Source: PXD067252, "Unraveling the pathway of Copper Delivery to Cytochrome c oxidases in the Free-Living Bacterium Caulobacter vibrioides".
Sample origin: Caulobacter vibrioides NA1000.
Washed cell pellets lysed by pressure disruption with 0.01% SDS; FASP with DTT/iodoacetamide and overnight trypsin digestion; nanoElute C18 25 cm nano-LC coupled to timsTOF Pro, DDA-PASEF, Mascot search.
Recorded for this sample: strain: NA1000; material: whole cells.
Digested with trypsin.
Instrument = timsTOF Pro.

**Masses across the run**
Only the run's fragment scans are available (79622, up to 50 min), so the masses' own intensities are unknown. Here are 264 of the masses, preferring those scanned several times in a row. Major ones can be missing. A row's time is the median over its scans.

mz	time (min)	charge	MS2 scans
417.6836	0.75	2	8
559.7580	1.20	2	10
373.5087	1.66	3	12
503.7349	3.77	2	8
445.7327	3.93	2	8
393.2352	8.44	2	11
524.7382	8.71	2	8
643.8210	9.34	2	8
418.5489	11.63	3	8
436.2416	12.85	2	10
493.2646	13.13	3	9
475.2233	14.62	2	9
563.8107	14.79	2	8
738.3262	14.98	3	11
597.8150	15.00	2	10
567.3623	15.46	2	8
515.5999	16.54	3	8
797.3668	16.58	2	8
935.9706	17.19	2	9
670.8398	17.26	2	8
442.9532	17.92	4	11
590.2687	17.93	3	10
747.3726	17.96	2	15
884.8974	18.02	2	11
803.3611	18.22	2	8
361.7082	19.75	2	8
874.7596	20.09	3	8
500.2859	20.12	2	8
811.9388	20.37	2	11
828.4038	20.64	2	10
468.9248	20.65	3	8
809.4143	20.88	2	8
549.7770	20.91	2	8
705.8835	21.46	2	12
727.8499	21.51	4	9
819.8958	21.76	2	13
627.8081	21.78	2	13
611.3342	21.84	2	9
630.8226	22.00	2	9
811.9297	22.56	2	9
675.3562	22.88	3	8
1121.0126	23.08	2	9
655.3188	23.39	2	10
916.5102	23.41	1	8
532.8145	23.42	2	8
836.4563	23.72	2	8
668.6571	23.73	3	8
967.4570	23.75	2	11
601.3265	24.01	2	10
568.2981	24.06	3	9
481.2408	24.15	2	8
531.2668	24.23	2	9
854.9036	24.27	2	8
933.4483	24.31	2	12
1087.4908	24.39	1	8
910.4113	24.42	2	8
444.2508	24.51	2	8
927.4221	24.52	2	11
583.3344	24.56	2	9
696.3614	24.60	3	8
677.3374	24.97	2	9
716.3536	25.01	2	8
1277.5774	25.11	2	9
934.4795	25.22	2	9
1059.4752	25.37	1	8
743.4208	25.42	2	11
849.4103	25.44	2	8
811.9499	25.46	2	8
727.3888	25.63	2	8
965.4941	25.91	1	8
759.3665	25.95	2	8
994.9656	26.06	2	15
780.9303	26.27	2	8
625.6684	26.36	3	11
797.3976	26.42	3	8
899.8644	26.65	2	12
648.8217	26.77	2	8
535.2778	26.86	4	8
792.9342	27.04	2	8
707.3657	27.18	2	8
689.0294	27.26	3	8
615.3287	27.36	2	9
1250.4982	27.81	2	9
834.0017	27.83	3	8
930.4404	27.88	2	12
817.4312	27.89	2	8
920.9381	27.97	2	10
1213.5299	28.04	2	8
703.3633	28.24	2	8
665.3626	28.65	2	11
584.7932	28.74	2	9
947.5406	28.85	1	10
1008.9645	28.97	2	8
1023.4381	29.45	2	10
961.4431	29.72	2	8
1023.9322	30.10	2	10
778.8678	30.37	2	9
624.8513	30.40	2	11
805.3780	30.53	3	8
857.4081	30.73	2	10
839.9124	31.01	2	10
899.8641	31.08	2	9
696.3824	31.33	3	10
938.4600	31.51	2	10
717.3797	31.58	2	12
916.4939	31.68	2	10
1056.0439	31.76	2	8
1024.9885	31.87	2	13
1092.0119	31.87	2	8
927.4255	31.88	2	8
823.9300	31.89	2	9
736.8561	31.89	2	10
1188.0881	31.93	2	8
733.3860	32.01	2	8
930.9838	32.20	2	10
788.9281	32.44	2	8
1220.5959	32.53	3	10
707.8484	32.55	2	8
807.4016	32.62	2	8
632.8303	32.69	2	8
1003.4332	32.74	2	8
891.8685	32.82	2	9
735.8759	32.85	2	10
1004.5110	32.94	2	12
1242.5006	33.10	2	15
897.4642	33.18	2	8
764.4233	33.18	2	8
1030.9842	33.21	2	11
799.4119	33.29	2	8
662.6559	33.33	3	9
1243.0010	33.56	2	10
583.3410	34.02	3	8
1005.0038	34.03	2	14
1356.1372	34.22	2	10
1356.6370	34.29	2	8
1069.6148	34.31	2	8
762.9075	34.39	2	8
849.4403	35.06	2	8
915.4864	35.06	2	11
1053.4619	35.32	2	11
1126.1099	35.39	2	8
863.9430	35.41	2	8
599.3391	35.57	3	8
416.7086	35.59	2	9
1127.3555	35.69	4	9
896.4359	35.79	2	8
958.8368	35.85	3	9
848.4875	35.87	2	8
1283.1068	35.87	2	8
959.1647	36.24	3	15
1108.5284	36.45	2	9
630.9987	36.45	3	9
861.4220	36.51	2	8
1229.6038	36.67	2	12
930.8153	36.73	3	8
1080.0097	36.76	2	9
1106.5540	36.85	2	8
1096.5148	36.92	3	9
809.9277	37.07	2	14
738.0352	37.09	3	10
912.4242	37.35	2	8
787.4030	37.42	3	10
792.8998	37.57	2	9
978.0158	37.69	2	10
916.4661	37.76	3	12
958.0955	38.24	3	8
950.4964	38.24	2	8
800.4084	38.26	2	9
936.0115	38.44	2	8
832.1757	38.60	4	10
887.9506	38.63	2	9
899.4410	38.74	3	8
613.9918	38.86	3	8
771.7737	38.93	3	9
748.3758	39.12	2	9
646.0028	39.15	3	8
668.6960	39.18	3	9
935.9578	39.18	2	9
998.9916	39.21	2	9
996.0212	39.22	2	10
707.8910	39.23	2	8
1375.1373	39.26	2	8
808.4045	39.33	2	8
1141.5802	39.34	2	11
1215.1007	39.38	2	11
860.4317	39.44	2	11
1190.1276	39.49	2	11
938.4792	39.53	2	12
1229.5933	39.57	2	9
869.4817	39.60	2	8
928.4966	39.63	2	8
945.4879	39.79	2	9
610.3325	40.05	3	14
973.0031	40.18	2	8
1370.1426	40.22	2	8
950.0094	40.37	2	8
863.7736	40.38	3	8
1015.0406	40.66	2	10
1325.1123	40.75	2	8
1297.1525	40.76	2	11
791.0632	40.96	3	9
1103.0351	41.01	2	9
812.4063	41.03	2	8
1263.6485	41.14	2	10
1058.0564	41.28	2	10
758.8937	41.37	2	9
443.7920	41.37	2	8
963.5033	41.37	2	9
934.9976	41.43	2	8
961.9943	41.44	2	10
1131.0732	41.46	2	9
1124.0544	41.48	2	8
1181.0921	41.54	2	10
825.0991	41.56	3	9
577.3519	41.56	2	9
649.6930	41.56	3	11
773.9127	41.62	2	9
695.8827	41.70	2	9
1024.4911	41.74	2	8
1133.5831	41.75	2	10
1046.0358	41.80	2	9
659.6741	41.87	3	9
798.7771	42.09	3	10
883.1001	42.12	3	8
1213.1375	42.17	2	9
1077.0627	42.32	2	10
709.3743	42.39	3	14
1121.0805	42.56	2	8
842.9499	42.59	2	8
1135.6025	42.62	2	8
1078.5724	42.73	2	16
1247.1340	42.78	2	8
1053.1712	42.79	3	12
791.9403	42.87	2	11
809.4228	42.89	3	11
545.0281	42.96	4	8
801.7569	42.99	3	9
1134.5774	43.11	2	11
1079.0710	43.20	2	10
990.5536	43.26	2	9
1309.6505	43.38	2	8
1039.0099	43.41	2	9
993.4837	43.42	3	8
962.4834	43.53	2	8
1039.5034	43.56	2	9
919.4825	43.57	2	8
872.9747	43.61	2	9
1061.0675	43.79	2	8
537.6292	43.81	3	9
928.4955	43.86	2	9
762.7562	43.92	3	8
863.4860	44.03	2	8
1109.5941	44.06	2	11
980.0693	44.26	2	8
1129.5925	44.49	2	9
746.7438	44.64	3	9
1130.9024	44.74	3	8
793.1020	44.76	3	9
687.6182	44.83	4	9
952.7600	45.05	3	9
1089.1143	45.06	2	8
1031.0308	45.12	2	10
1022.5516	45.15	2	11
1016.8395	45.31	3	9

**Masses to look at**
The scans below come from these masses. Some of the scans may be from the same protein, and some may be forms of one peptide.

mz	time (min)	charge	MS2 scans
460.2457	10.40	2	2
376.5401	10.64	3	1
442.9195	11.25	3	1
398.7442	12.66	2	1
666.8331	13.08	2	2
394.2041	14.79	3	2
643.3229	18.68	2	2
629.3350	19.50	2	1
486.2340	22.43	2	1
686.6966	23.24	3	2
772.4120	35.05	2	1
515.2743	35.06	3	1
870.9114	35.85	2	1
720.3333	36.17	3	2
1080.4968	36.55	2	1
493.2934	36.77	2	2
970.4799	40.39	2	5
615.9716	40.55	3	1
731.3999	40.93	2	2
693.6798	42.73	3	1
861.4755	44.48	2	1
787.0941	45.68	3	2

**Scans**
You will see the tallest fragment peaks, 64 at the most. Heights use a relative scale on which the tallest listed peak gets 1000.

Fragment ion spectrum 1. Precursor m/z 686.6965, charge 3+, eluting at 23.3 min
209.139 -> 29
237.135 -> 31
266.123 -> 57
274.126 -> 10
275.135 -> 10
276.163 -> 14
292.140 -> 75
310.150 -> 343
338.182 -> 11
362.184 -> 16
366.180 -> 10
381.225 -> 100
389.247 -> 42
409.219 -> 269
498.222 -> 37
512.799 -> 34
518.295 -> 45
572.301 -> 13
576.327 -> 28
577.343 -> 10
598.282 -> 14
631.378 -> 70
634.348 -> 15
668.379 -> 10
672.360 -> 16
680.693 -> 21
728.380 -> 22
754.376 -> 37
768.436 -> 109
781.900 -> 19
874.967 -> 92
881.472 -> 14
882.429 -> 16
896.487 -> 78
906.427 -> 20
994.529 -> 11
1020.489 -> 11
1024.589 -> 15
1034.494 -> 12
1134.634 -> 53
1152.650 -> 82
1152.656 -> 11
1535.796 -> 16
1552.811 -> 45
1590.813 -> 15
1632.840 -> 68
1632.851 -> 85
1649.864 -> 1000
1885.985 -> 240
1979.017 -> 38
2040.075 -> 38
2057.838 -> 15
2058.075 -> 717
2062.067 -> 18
What each peak is:
276.163 → y2
389.247 → y3
518.295 → y4
631.378 → y5
768.436 → y6
896.487 → y7
1024.589 → y8
512.799 → y8^2
1152.650 → y9
634.348 → y10^2
1552.811 → y13
1649.864 → y14
874.967 → y15^2
1885.985 → y16
310.150 → b3
409.219 → b4
906.427 → b9
1034.494 → b10
1134.634 → y9-18
1535.796 → y13-17
1632.840 → y14-17
292.140 → b3-18
381.225 → a4
680.693 → parent-18^3
2058.075 → parent
209.139 → int(HV-28)
237.135 → int(HV)
266.123 → int(QH)
338.182 → int(THV)
498.222 → int(PVGED)
Sequences that fit: {"ATHVPVGEDQKQHLELTR": "almost certain"}
From: Tryptophan--tRNA ligase (trpS, Q9AC05)

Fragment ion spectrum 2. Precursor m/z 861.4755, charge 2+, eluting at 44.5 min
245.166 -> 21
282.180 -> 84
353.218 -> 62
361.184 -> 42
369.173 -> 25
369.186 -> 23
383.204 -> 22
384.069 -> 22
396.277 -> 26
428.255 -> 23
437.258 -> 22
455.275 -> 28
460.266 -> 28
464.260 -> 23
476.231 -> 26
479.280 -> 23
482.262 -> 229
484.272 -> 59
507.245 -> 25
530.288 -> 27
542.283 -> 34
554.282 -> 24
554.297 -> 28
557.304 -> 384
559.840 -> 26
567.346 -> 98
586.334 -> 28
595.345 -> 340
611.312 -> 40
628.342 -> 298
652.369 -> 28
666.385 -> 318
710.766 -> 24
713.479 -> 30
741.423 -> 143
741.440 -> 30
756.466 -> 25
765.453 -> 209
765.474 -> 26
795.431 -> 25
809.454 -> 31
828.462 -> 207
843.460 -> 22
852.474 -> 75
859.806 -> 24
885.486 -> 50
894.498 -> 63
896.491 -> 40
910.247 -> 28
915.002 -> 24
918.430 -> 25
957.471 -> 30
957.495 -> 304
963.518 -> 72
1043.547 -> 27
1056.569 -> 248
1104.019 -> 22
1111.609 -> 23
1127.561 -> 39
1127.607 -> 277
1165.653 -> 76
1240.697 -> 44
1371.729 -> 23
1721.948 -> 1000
What each peak is:
361.184 → y3
557.304 → y5
628.342 → y6
741.423 → y7
828.462 → y8
957.495 → y9
1056.569 → y10
1127.607 → y11
1240.697 → y12
282.180 → b3
353.218 → b4
482.262 → b5
595.345 → b6
666.385 → b7
765.453 → b8
894.498 → b9
1165.653 → b12
611.312 → y6-17
963.518 → b10-18
852.474 → parent-18^2
1721.948 → parent
Sequences that fit: {"PALAELAVESLAPVGER": "almost certain"}
From: Tryptophan--tRNA ligase (trpS, Q9AC05)

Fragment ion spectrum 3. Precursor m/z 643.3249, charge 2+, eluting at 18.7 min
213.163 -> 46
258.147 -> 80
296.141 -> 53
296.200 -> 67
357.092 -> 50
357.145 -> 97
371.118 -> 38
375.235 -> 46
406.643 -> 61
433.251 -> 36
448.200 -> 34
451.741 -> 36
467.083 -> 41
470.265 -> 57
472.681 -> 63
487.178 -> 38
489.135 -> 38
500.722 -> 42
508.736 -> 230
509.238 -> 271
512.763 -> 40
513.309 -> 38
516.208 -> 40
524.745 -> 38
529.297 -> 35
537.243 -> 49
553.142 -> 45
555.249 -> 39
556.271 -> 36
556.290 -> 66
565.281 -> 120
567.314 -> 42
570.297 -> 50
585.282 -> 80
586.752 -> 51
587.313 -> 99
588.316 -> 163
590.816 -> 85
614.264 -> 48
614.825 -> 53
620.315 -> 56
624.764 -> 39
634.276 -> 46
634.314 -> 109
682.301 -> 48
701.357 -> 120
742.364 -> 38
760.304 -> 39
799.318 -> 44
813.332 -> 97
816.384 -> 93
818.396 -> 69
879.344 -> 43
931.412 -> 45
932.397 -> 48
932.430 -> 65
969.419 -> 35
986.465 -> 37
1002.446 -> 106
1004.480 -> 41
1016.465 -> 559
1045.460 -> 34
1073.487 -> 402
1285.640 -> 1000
What each peak is:
587.313 → y5
701.357 → y6
816.384 → y7
931.412 → y8
1002.446 → y9
1073.487 → y10
537.243 → y10^2
213.163 → b2
470.265 → b5
585.282 → b6
258.147 → y2-17
682.301 → b7-17
634.314 → parent-18^2
1285.640 → parent
Sequences that fit: {"VLAADDNPTNQK": "almost certain"}
From: Sensory/regulatory protein RpfC (CCNA_03326, A0A0H3CC19)

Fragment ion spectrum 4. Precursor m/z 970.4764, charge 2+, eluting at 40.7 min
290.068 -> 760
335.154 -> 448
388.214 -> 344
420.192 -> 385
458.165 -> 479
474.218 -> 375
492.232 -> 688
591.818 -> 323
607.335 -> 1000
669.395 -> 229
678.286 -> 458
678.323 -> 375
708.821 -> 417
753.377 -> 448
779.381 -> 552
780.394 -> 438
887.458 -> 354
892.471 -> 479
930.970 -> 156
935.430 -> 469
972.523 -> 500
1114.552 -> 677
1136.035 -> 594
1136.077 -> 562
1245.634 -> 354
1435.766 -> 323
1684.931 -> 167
What each peak is:
607.335 → y5
779.381 → y7
892.471 → y8
1245.634 → y11-17
Sequences that fit: {"FWALC(+57.02)EQLIGDPTPHR": "about even"}
From: Zinc metalloprotease (CCNA_00251, A0A0H3C5H5), if the peptide is right

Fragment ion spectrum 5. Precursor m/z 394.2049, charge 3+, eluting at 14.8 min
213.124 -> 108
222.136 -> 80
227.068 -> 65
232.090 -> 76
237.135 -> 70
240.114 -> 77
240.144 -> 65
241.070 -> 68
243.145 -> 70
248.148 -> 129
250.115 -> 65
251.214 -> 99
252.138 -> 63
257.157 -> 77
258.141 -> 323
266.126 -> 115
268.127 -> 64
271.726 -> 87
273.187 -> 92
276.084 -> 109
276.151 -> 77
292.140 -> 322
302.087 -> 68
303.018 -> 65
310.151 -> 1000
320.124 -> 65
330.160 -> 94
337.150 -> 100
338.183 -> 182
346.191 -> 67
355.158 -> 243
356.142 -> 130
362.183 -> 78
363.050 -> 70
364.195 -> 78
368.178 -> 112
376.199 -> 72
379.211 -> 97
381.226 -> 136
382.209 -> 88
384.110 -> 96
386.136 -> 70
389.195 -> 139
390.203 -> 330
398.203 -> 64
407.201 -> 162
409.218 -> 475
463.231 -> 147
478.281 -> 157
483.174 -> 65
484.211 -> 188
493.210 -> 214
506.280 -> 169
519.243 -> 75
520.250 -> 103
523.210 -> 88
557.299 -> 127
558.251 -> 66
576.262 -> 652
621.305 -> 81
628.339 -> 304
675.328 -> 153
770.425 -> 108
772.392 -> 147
Compared with scan 1, the neutral mass is about 877.47 Da lighter. Shared peaks include scan 1's b3 and b4. Shifted by that mass: that scan's y13 to 675.328 (y6 here), y14 to 772.392 (y7 here).
What each peak is:
390.203 → y3
519.243 → y4
576.262 → y5
675.328 → y6
772.392 → y7
310.151 → b3
409.218 → b4
506.280 → b5
258.141 → y2-17
558.251 → y5-18
292.140 → b3-18
381.226 → a4
478.281 → a5
237.135 → int(HV)
338.183 → int(THV)
Sequences that fit: {"ATHVPVGEDQK": "almost certain"}
From: Tryptophan--tRNA ligase (trpS, Q9AC05)

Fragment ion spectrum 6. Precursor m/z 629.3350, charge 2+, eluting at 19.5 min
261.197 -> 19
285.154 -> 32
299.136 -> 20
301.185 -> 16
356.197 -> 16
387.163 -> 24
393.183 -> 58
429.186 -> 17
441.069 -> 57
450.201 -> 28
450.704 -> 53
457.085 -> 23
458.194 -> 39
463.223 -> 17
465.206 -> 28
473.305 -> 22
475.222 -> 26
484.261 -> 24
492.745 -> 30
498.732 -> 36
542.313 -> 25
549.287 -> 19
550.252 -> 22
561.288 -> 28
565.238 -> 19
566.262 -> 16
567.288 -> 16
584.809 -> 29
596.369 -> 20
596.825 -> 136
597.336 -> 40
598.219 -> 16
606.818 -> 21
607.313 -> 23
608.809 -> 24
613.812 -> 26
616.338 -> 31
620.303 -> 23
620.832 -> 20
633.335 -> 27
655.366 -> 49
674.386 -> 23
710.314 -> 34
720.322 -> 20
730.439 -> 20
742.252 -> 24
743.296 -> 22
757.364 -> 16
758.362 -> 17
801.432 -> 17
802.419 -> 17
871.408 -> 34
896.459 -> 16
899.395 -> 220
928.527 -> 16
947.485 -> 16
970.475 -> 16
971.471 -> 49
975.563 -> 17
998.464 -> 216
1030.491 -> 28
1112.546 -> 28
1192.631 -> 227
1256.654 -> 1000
What each peak is:
473.305 → y4
458.194 → b4
393.183 → b8^2
899.395 → b9
450.201 → b9^2
998.464 → b10
584.809 → y11-18^2
Sequences that fit: {"ARDDANAANVLK": "highly likely"}
From: Sensory/regulatory protein RpfC (CCNA_03326, A0A0H3CC19)

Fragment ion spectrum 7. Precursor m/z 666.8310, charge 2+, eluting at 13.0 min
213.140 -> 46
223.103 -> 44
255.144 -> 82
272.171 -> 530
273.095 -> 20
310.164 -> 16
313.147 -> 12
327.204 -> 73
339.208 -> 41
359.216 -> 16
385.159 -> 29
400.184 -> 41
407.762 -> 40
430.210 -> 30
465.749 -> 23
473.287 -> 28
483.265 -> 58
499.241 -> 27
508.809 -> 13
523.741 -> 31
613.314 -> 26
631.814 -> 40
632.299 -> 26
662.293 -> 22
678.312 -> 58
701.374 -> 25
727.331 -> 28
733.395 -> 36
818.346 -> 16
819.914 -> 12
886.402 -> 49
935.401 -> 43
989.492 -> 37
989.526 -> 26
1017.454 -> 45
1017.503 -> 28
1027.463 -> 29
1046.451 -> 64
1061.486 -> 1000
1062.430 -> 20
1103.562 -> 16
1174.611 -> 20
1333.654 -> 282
What each peak is:
272.171 → y2
701.374 → y6
1103.562 → y10
632.299 → b6
1061.486 → b10
255.144 → y2-17
613.314 → y5-17
400.184 → y7-17^2
886.402 → y8-17
313.147 → b3-18
499.241 → b5-18
430.210 → int(DASR)
Sequences that fit: {"TQTVSDASRDPR": "highly likely"}
From: Transporter, major facilitator superfamily SucD (CCNA_01191, A0A0H3C8V4)

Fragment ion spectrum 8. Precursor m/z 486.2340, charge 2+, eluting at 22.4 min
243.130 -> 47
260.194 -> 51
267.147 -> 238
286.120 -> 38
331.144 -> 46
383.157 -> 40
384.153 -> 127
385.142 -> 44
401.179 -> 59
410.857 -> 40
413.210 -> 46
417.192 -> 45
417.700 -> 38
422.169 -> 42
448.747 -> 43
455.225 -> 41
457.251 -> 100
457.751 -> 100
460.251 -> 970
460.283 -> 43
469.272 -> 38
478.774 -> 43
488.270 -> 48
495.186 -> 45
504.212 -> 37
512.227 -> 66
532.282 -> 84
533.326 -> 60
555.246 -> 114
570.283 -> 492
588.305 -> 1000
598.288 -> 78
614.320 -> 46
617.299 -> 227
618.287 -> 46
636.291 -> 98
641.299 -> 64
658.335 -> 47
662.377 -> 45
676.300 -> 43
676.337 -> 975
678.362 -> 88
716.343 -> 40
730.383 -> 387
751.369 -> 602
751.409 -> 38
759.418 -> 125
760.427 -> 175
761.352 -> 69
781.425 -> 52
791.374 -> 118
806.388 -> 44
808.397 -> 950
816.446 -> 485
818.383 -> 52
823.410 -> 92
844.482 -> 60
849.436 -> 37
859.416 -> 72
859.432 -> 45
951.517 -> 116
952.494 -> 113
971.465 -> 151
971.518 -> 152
What each peak is:
460.251 → y4
588.305 → y5
751.369 → y6
808.397 → y7
384.153 → b3
791.374 → y7-17
495.186 → b4-17
Sequences that fit: {"YGYQGLDR": "almost certain"}
From: DUF2939 domain-containing protein (CCNA_01828, A0A0H3C8W7)

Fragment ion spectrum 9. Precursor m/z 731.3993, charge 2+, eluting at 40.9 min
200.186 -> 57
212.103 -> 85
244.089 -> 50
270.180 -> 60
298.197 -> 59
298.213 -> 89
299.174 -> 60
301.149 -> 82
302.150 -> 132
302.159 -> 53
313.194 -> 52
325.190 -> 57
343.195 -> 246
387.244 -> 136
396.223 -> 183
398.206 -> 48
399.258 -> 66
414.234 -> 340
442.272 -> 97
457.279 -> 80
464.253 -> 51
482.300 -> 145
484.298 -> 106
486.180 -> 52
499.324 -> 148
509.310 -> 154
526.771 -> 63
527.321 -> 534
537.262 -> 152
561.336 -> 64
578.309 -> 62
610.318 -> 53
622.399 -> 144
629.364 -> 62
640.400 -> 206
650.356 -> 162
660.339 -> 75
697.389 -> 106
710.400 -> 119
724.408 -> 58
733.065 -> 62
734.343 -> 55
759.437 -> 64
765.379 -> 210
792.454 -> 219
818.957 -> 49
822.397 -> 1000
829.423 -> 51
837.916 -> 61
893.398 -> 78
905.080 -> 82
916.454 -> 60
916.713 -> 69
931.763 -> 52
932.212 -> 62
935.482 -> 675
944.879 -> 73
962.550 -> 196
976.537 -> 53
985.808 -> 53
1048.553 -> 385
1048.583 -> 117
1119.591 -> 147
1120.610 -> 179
What each peak is:
537.262 → y5
650.356 → y6
765.379 → y7
822.397 → y8
935.482 → y9
1048.553 → y10
1119.591 → y11
343.195 → b4
414.234 → b5
527.321 → b6
640.400 → b7
212.103 → b3-18
325.190 → b4-18
396.223 → b5-18
509.310 → b6-18
622.399 → b7-18
499.324 → a6
298.213 → int(LAL)
Sequences that fit: {"TGALALIGDISSSTR": "almost certain"}
From: Transporter, major facilitator superfamily SucD (CCNA_01191, A0A0H3C8V4)

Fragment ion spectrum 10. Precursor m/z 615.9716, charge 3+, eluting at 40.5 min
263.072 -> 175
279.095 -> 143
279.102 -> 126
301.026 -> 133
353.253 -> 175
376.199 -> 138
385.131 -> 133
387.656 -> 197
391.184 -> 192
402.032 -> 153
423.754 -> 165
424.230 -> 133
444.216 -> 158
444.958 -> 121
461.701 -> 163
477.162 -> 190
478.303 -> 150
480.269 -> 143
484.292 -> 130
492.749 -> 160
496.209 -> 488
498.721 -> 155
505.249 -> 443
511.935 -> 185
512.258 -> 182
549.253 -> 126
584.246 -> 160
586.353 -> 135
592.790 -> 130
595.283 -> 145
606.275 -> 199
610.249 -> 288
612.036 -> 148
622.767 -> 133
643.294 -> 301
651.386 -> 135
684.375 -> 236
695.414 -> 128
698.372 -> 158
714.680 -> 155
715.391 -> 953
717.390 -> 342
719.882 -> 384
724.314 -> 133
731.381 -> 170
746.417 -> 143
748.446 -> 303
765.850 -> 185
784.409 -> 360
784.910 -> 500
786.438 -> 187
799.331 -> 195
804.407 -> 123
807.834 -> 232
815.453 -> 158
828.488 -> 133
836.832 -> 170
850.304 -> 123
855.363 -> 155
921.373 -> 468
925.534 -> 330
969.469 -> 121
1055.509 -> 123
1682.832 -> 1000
What each peak is:
505.249 → y4
715.391 → y6
828.488 → y7
925.534 → y8
684.375 → y12^2
719.882 → y13^2
784.409 → y14^2
1682.832 → y15
279.095 → b2
387.656 → b7^2
921.373 → b8
698.372 → y6-17
478.303 → int(PLPLG)
784.910 → y14^2 13C
Sequences that fit: {"YDEASAHFPLPLGLC(+57.02)R": "almost certain"}
From: DUF2218 domain-containing protein (CCNA_03804, A0A0H3CEE8)

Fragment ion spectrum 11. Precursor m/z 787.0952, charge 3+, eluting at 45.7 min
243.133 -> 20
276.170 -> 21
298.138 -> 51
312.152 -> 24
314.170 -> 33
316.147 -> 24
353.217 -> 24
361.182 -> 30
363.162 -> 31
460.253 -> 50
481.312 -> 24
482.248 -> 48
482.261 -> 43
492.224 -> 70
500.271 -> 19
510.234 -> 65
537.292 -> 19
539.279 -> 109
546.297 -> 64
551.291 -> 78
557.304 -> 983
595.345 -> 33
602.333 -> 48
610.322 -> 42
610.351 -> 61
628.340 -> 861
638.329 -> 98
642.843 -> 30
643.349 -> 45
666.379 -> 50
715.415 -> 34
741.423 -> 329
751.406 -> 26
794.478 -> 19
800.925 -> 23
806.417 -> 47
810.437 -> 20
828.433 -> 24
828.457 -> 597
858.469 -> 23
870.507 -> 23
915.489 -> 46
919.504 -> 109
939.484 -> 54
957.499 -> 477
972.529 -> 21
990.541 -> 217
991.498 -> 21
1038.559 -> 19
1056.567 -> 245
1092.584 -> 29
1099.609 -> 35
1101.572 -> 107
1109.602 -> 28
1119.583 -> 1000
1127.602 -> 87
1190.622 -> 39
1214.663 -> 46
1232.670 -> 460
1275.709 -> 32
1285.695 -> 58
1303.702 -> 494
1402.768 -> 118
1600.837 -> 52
Relative to scan 2, the neutral mass is about 637.33 Da heavier. Recurring here: that scan's y3, y5, y6, y7, y8, y9, y10 and y11. Shifted by that mass: that scan's b3 to 919.504 (b9 here), b4 to 990.541 (b10 here), b5 to 1119.583 (b11 here), b6 to 1232.670 (b12 here), b7 to 1303.702 (b13 here).
What each peak is:
361.182 → y3
460.253 → y4
557.304 → y5
628.340 → y6
741.423 → y7
828.457 → y8
957.499 → y9
1056.567 → y10
1127.602 → y11
363.162 → b4
510.234 → b5
638.329 → b6
806.417 → b8
919.504 → b9
990.541 → b10
1119.583 → b11
1232.670 → b12
1303.702 → b13
1402.768 → b14
939.484 → y9-18
1038.559 → y10-18
1109.602 → y11-18
492.224 → b5-18
972.529 → b10-18
1101.572 → b11-18
551.291 → b11-18^2
1214.663 → b12-18
1285.695 → b13-18
643.349 → b13-18^2
1600.837 → b16-18
800.925 → b16-18^2
1275.709 → a13
243.133 → int(EL)
276.170 → int(FK)
298.138 → int(VES-18)
314.170 → int(LAE)
316.147 → int(VES)
353.217 → int(PALA)
482.261 → int(PALAE)
595.345 → int(PALAEL)
Sequences that fit: {"GFGTFKPALAELAVESLAPVGER": "almost certain"}
From: Tryptophan--tRNA ligase (trpS, Q9AC05)

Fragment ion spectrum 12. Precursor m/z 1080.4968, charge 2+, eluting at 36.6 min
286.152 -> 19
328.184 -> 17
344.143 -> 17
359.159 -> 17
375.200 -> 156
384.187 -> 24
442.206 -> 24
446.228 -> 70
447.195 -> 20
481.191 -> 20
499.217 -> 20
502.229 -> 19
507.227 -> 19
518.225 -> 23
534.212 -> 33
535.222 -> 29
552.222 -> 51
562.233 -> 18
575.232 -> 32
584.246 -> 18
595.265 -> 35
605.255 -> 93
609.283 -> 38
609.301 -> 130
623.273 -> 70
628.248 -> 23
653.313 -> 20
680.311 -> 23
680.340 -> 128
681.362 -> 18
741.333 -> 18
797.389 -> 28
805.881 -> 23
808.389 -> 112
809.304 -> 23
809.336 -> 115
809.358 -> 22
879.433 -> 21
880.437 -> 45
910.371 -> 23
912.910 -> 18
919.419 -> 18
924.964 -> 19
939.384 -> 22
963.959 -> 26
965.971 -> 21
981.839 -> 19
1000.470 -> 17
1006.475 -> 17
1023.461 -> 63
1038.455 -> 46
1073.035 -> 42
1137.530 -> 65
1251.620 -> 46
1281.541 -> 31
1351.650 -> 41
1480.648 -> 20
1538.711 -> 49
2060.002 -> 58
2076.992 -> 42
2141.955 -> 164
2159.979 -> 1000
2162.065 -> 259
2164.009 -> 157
What each peak is:
375.200 → y3
446.228 → y4
609.301 → y5
680.340 → y6
808.389 → y7
879.433 → y8
1137.530 → y10
1351.650 → y12
912.910 → y17^2
552.222 → b5
623.273 → b6
809.336 → b8
910.371 → b9
1023.461 → b10
1281.541 → b12
1480.648 → b14
286.152 → y2-18
534.212 → b5-18
605.255 → b6-18
2159.979 → parent
359.159 → int(TAGQ(+0.98))
481.191 → int(YTDT)
Sequences that fit: {"AYTDTAGQ(+0.98)TLEEAQAYAAER": "highly likely"}
From: DUF883 domain-containing protein (CCNA_03674, A0A0H3CC69)

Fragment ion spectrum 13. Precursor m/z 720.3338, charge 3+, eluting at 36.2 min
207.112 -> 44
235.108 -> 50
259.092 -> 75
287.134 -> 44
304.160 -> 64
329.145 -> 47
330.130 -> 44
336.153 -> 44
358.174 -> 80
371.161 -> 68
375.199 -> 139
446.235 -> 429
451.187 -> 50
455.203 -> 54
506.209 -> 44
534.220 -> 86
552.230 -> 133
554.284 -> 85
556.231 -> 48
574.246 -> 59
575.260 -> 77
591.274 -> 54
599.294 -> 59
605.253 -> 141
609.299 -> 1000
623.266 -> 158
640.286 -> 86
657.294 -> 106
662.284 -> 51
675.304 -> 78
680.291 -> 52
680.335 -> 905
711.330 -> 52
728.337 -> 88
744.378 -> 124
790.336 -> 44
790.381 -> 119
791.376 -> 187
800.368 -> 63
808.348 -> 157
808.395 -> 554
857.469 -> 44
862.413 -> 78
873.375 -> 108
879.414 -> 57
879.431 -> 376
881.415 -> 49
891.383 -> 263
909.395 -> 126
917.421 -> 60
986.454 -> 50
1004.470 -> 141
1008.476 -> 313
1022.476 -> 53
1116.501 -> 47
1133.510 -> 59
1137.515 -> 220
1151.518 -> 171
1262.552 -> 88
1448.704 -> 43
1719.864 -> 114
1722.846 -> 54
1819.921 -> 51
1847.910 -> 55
Relative to scan 12, the neutral mass is about 1.00 Da lighter. Recurring here: scan 12's b6, y3, y4, y5, y6, y7, y8 and y10. Shifted by that mass: scan 12's b8 to 808.348, b10 to 1022.476.
What each peak is:
304.160 → y2
375.199 → y3
446.235 → y4
609.299 → y5
680.335 → y6
808.395 → y7
879.431 → y8
1008.476 → y9
1137.515 → y10
235.108 → b2
336.153 → b3
451.187 → b4
552.230 → b5
623.266 → b6
680.291 → b7
808.348 → b8
909.395 → b9
1022.476 → b10
1151.518 → b11
287.134 → y2-17
358.174 → y3-17
790.381 → y7-18
791.376 → y7-17
862.413 → y8-17
534.220 → b5-18
605.253 → b6-18
662.284 → b7-18
790.336 → b8-18
891.383 → b9-18
1004.470 → b10-18
1133.510 → b11-18
1262.552 → b12-18
207.112 → a2
259.092 → int(EE)
329.145 → int(EAQ)
330.130 → int(EEA)
Sequences that fit: {"AYTDTAGQTLEEAQAYAAER": "almost certain"}
From: DUF883 domain-containing protein (CCNA_03674, A0A0H3CC69)

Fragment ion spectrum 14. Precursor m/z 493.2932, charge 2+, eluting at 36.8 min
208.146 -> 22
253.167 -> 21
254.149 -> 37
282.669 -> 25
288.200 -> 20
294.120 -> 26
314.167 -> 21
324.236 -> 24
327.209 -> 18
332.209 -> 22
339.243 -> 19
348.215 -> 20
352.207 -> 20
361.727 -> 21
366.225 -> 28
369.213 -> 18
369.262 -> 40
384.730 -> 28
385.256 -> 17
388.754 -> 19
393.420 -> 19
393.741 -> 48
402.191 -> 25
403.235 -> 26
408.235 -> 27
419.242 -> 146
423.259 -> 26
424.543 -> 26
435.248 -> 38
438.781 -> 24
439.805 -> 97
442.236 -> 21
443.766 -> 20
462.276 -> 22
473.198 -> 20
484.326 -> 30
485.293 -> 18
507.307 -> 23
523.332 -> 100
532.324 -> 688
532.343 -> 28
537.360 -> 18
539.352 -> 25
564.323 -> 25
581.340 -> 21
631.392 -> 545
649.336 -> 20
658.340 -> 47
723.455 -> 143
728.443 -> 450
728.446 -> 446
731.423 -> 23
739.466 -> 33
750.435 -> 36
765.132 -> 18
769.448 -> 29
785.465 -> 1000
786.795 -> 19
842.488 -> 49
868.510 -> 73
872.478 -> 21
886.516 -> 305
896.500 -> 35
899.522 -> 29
What each peak is: no ion series assigned
Sequences that fit: no reliable match

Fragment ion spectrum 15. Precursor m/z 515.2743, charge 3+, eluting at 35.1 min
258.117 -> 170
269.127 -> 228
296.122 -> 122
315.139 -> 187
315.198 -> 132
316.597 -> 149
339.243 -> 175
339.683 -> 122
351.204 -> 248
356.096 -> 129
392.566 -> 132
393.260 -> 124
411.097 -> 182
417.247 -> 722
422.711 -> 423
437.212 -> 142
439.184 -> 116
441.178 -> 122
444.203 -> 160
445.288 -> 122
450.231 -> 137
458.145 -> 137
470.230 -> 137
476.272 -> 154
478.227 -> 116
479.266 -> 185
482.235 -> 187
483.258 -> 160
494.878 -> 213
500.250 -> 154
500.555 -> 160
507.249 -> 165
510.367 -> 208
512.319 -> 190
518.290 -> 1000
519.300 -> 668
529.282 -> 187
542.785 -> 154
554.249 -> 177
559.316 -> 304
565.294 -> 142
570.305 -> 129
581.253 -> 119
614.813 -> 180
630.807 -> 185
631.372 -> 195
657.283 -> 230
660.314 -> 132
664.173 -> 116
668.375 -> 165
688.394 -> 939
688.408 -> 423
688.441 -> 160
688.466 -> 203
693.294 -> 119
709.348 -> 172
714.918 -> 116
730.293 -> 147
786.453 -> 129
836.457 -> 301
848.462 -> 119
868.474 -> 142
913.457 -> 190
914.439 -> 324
What each peak is:
417.247 → y3
518.290 → y4
631.372 → y5
688.394 → y6
709.348 → b7
657.283 → int(PDEPAF)
Sequences that fit: {"AKPDEPAFGLTLER": "highly likely"}
From: DUF2939 domain-containing protein (CCNA_01828, A0A0H3C8W7)

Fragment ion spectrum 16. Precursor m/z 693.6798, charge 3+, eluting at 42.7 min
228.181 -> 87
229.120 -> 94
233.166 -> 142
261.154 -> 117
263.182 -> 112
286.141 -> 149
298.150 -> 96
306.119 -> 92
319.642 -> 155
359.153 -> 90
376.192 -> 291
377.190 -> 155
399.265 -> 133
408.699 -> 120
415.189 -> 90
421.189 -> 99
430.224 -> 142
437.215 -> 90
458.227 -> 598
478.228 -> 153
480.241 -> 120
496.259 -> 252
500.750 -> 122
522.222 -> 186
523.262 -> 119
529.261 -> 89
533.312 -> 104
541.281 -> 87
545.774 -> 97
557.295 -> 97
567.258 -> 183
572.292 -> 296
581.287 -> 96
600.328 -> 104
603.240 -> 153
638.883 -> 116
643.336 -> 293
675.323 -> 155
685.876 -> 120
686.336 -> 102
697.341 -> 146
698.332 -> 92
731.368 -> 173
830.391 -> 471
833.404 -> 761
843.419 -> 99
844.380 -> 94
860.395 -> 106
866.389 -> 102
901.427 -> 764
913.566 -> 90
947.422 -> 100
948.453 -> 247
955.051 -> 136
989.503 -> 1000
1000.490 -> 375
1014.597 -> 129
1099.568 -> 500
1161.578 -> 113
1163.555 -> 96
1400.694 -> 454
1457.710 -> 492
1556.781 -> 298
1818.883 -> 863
What each peak is:
437.215 → y3
830.391 → y7
901.427 → y8
1000.490 → y9
500.750 → y9^2
1099.568 → y10
643.336 → y12^2
1400.694 → y13
1457.710 → y14
1556.781 → y15
1818.883 → y17
376.192 → b3
523.262 → b4
675.323 → y6-18
541.281 → y10-18^2
843.419 → y16-18^2
233.166 → a2
229.120 → int(LD)
Sequences that fit: {"FLDFVGDSVVVAHNAAFDR": "almost certain"}
From: DNA polymerase III subunit epsilon (dnaQ, A0A0H3C3K6)

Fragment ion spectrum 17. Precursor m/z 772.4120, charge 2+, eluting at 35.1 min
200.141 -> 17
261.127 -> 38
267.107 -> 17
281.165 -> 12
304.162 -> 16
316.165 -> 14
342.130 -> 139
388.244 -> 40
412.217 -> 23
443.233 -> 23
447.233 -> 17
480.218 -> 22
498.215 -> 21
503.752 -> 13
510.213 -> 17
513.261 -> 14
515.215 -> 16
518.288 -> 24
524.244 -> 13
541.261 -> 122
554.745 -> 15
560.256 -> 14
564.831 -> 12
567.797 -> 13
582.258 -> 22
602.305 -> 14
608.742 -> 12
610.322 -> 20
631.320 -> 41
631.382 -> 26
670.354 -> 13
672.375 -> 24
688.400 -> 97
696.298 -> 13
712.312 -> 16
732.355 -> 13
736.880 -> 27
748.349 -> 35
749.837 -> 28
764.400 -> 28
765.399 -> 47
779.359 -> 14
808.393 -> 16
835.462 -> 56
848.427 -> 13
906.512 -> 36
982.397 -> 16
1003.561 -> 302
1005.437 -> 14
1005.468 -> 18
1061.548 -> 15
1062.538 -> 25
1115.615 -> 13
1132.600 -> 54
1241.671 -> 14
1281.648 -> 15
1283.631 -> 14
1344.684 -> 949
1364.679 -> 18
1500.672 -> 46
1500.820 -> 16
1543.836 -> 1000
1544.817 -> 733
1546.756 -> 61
Same neutral mass as scan 15, at another charge and at about the same time. The peaks in common include that scan's y4, y5 and y6.
What each peak is:
304.162 → y2
518.288 → y4
631.382 → y5
688.400 → y6
835.462 → y7
906.512 → y8
1003.561 → y9
1132.600 → y10
1344.684 → y12
736.880 → y13^2
200.141 → b2
412.217 → b4
541.261 → b5
524.244 → b5-17
316.165 → int(PAF)
342.130 → int(PDE)
Sequences that fit: {"AKPDEPAFGLTLER": "almost certain"}
From: DUF2939 domain-containing protein (CCNA_01828, A0A0H3C8W7)

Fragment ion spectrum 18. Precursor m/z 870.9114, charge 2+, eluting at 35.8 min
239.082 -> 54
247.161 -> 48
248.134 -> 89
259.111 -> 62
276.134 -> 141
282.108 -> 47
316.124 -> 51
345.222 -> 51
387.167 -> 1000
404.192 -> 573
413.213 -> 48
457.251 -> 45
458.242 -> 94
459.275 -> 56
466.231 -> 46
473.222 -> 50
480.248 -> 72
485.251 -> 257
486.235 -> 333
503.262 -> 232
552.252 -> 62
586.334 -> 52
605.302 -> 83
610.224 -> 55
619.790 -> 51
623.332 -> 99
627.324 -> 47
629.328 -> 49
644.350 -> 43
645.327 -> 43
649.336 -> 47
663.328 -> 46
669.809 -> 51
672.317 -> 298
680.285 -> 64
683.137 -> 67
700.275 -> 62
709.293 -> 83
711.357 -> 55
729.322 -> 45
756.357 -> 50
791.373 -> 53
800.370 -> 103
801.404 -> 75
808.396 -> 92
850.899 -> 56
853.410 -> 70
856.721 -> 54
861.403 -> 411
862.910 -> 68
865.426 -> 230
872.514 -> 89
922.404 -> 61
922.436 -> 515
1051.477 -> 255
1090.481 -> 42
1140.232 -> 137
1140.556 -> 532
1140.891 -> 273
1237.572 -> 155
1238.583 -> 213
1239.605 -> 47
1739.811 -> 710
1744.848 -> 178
What each peak is: no ion series assigned
Sequences that fit: unassigned
Seems to contain ions of: QFQVWEGGGEYNVAR (2+), giving b2 276.134, y3 345.222, b3 404.192, b4 503.262, y7 808.396, y9 922.436, y10 1051.477

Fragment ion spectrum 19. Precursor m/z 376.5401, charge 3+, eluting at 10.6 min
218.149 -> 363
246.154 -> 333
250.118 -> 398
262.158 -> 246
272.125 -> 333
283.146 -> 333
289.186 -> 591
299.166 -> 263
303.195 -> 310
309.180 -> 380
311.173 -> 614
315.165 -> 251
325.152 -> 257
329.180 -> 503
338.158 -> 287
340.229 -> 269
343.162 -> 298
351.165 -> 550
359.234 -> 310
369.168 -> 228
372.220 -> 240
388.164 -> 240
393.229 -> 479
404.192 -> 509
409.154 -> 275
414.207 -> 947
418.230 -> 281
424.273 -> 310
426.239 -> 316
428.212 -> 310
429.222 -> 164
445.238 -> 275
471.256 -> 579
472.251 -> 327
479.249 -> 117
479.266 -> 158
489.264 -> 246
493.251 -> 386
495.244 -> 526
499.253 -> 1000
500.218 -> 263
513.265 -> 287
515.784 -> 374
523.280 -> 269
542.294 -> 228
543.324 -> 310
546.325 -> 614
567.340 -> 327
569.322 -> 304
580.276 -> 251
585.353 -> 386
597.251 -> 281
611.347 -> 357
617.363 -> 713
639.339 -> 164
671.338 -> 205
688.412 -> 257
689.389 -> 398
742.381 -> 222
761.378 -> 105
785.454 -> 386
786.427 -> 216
What each peak is:
218.149 → y2
289.186 → y3
418.230 → y4
546.325 → y5
617.363 → y6
309.180 → y6^2
688.412 → y7
785.454 → y8
393.229 → y8^2
515.784 → y11^2
343.162 → b4
471.256 → y10-18^2
325.152 → b4-18
315.165 → a4
272.125 → int(SSP)
311.173 → int(AKE-18)
329.180 → int(AKE)
Sequences that fit: {"PASSPAAKEAAK": "almost certain"}
From: DUF883 domain-containing protein (CCNA_03674, A0A0H3CC69)

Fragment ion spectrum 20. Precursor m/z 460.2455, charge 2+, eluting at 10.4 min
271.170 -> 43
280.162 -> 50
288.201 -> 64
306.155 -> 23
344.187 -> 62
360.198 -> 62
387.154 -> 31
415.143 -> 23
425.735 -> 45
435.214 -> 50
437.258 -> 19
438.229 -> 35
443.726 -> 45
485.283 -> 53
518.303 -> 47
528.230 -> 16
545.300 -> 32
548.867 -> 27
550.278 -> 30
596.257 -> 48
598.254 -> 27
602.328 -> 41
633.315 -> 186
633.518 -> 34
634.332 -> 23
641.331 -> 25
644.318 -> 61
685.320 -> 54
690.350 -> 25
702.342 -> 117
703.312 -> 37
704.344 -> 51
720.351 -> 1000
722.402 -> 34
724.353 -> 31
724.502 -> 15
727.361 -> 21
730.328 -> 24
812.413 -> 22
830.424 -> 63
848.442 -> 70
What each peak is:
288.201 → y2
633.315 → y5
720.351 → y6
848.442 → y7
271.170 → y2-17
702.342 → y6-18
703.312 → y6-17
830.424 → y7-18
727.361 → b7-18
Sequences that fit: {"AKSDTEIR": "almost certain"}
From: DUF2939 domain-containing protein (CCNA_01828, A0A0H3C8W7)

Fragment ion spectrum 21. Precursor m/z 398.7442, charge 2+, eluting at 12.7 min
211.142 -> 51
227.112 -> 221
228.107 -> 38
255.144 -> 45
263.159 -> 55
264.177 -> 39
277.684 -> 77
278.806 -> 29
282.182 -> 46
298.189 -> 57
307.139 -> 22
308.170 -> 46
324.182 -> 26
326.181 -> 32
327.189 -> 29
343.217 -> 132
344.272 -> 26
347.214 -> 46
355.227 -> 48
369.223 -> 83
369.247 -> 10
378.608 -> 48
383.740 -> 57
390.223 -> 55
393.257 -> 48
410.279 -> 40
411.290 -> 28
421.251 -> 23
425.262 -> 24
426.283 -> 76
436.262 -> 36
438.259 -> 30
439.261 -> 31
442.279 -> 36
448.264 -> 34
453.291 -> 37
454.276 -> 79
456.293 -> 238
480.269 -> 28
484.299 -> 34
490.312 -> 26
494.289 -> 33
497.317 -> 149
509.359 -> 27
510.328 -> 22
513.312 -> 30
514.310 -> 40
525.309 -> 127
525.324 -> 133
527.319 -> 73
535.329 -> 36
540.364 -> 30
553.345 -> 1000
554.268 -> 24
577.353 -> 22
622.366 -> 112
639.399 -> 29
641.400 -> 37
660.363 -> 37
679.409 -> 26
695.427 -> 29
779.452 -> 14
What each peak is:
456.293 → y4
553.345 → y5
355.227 → y6^2
454.276 → b4
525.309 → b5
263.159 → b5^2
622.366 → b6
255.144 → y2-17
326.181 → y3-17
439.261 → y4-17
227.112 → b2-17
436.262 → b4-18
426.283 → a4
497.317 → a5
211.142 → int(PL)
282.182 → int(PLA)
Sequences that fit: {"SRPLAPR": "almost certain"}
From: DNA polymerase III subunit epsilon (dnaQ, A0A0H3C3K6)

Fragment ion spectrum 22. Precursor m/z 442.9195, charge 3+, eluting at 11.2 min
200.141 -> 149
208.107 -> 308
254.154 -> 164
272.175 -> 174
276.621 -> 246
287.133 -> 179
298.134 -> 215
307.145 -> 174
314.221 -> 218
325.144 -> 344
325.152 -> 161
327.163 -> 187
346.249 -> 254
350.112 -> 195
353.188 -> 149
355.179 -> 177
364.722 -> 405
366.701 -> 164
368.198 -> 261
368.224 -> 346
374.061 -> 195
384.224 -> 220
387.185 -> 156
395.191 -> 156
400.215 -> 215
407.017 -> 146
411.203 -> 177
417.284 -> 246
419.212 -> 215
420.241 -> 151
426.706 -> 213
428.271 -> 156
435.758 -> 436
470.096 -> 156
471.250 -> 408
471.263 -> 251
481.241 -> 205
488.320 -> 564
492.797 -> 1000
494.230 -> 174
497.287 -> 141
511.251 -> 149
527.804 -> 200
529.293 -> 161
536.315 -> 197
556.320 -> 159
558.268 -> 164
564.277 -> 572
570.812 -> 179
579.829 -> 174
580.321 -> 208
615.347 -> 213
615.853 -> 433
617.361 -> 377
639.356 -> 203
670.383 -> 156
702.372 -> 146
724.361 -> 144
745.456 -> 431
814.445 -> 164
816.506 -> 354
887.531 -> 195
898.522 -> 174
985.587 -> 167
Against scan 19, the neutral mass is about 199.14 Da heavier. Moved by the same mass: scan 19's y2 to 417.284 (y4 here), y3 to 488.320 (y5 here), y4 to 617.361 (y6 here), y5 to 745.456 (y7 here), y6 to 816.506 (y8 here).
What each peak is:
346.249 → y3
417.284 → y4
488.320 → y5
617.361 → y6
745.456 → y7
816.506 → y8
887.531 → y9
492.797 → y10^2
536.315 → y11^2
579.829 → y12^2
615.347 → y13^2
511.251 → b6
200.141 → y2-18
364.722 → y7-17^2
435.758 → y9-17^2
527.804 → y11-17^2
325.152 → b4-18
564.277 → b7-18
Sequences that fit: {"PASSPAAKEAAKAK": "almost certain"}
From: DUF883 domain-containing protein (CCNA_03674, A0A0H3CC69)

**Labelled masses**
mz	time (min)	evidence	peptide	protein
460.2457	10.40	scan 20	AKSDTEIR	DUF2939 domain-containing protein (A0A0H3C8W7)
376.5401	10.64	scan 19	PASSPAAKEAAK	DUF883 domain-containing protein (A0A0H3CC69)
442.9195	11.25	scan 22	PASSPAAKEAAKAK	DUF883 domain-containing protein (A0A0H3CC69)
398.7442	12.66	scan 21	SRPLAPR	dnaQ
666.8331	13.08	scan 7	TQTVSDASRDPR	Transporter, major facilitator superfamily SucD (A0A0H3C8V4)
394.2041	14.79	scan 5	ATHVPVGEDQK	trpS
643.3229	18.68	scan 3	VLAADDNPTNQK	Sensory/regulatory protein RpfC (A0A0H3CC19)
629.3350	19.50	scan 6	ARDDANAANVLK	Sensory/regulatory protein RpfC (A0A0H3CC19)
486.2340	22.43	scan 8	YGYQGLDR	DUF2939 domain-containing protein (A0A0H3C8W7)
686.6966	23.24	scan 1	ATHVPVGEDQKQHLELTR	trpS
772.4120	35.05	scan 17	AKPDEPAFGLTLER	DUF2939 domain-containing protein (A0A0H3C8W7)
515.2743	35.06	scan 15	AKPDEPAFGLTLER	DUF2939 domain-containing protein (A0A0H3C8W7)
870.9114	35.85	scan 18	not assigned	-
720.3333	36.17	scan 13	AYTDTAGQTLEEAQAYAAER	DUF883 domain-containing protein (A0A0H3CC69)
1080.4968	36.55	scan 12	AYTDTAGQ(+0.98)TLEEAQAYAAER	DUF883 domain-containing protein (A0A0H3CC69)
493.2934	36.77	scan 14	not assigned	-
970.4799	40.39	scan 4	FWALC(+57.02)EQLIGDPTPHR (uncertain)	Zinc metalloprotease (A0A0H3C5H5), if the peptide is right
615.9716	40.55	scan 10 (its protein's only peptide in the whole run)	YDEASAHFPLPLGLC(+57.02)R	DUF2218 domain-containing protein (A0A0H3CEE8) (rests on one peptide)
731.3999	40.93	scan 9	TGALALIGDISSSTR	Transporter, major facilitator superfamily SucD (A0A0H3C8V4)
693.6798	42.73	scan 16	FLDFVGDSVVVAHNAAFDR	dnaQ
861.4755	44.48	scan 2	PALAELAVESLAPVGER	trpS
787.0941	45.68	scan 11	GFGTFKPALAELAVESLAPVGER	trpS

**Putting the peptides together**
- Scans 1, 2, 5 and 11: 4 peptides of Tryptophan--tRNA ligase (trpS, Q9AC05). These scans cover residues 150-167 and 280-302 of its 344 residues.
- Scans 3 and 6: 2 peptides of Sensory/regulatory protein RpfC (CCNA_03326, A0A0H3CC19). These scans cover residues 266-277 and 530-541 of its 657 residues.
- Scans 7 and 9: 2 peptides of Transporter, major facilitator superfamily SucD (CCNA_01191, A0A0H3C8V4). These scans cover residues 2-13 and 121-135 of its 411 residues.
- Scans 8, 15, 17 and 20: 3 peptides of DUF2939 domain-containing protein (CCNA_01828, A0A0H3C8W7). These scans cover residues 137-152 and 161-174 of its 191 residues.
- Scans 12, 13, 19 and 22: 3 peptides of DUF883 domain-containing protein (CCNA_03674, A0A0H3CC69). These scans cover residues 2-15 and 64-83 of its 114 residues.
- Scans 16 and 21: 2 peptides of DNA polymerase III subunit epsilon (dnaQ, A0A0H3C3K6). These scans cover residues 78-96 and 198-204 of its 237 residues.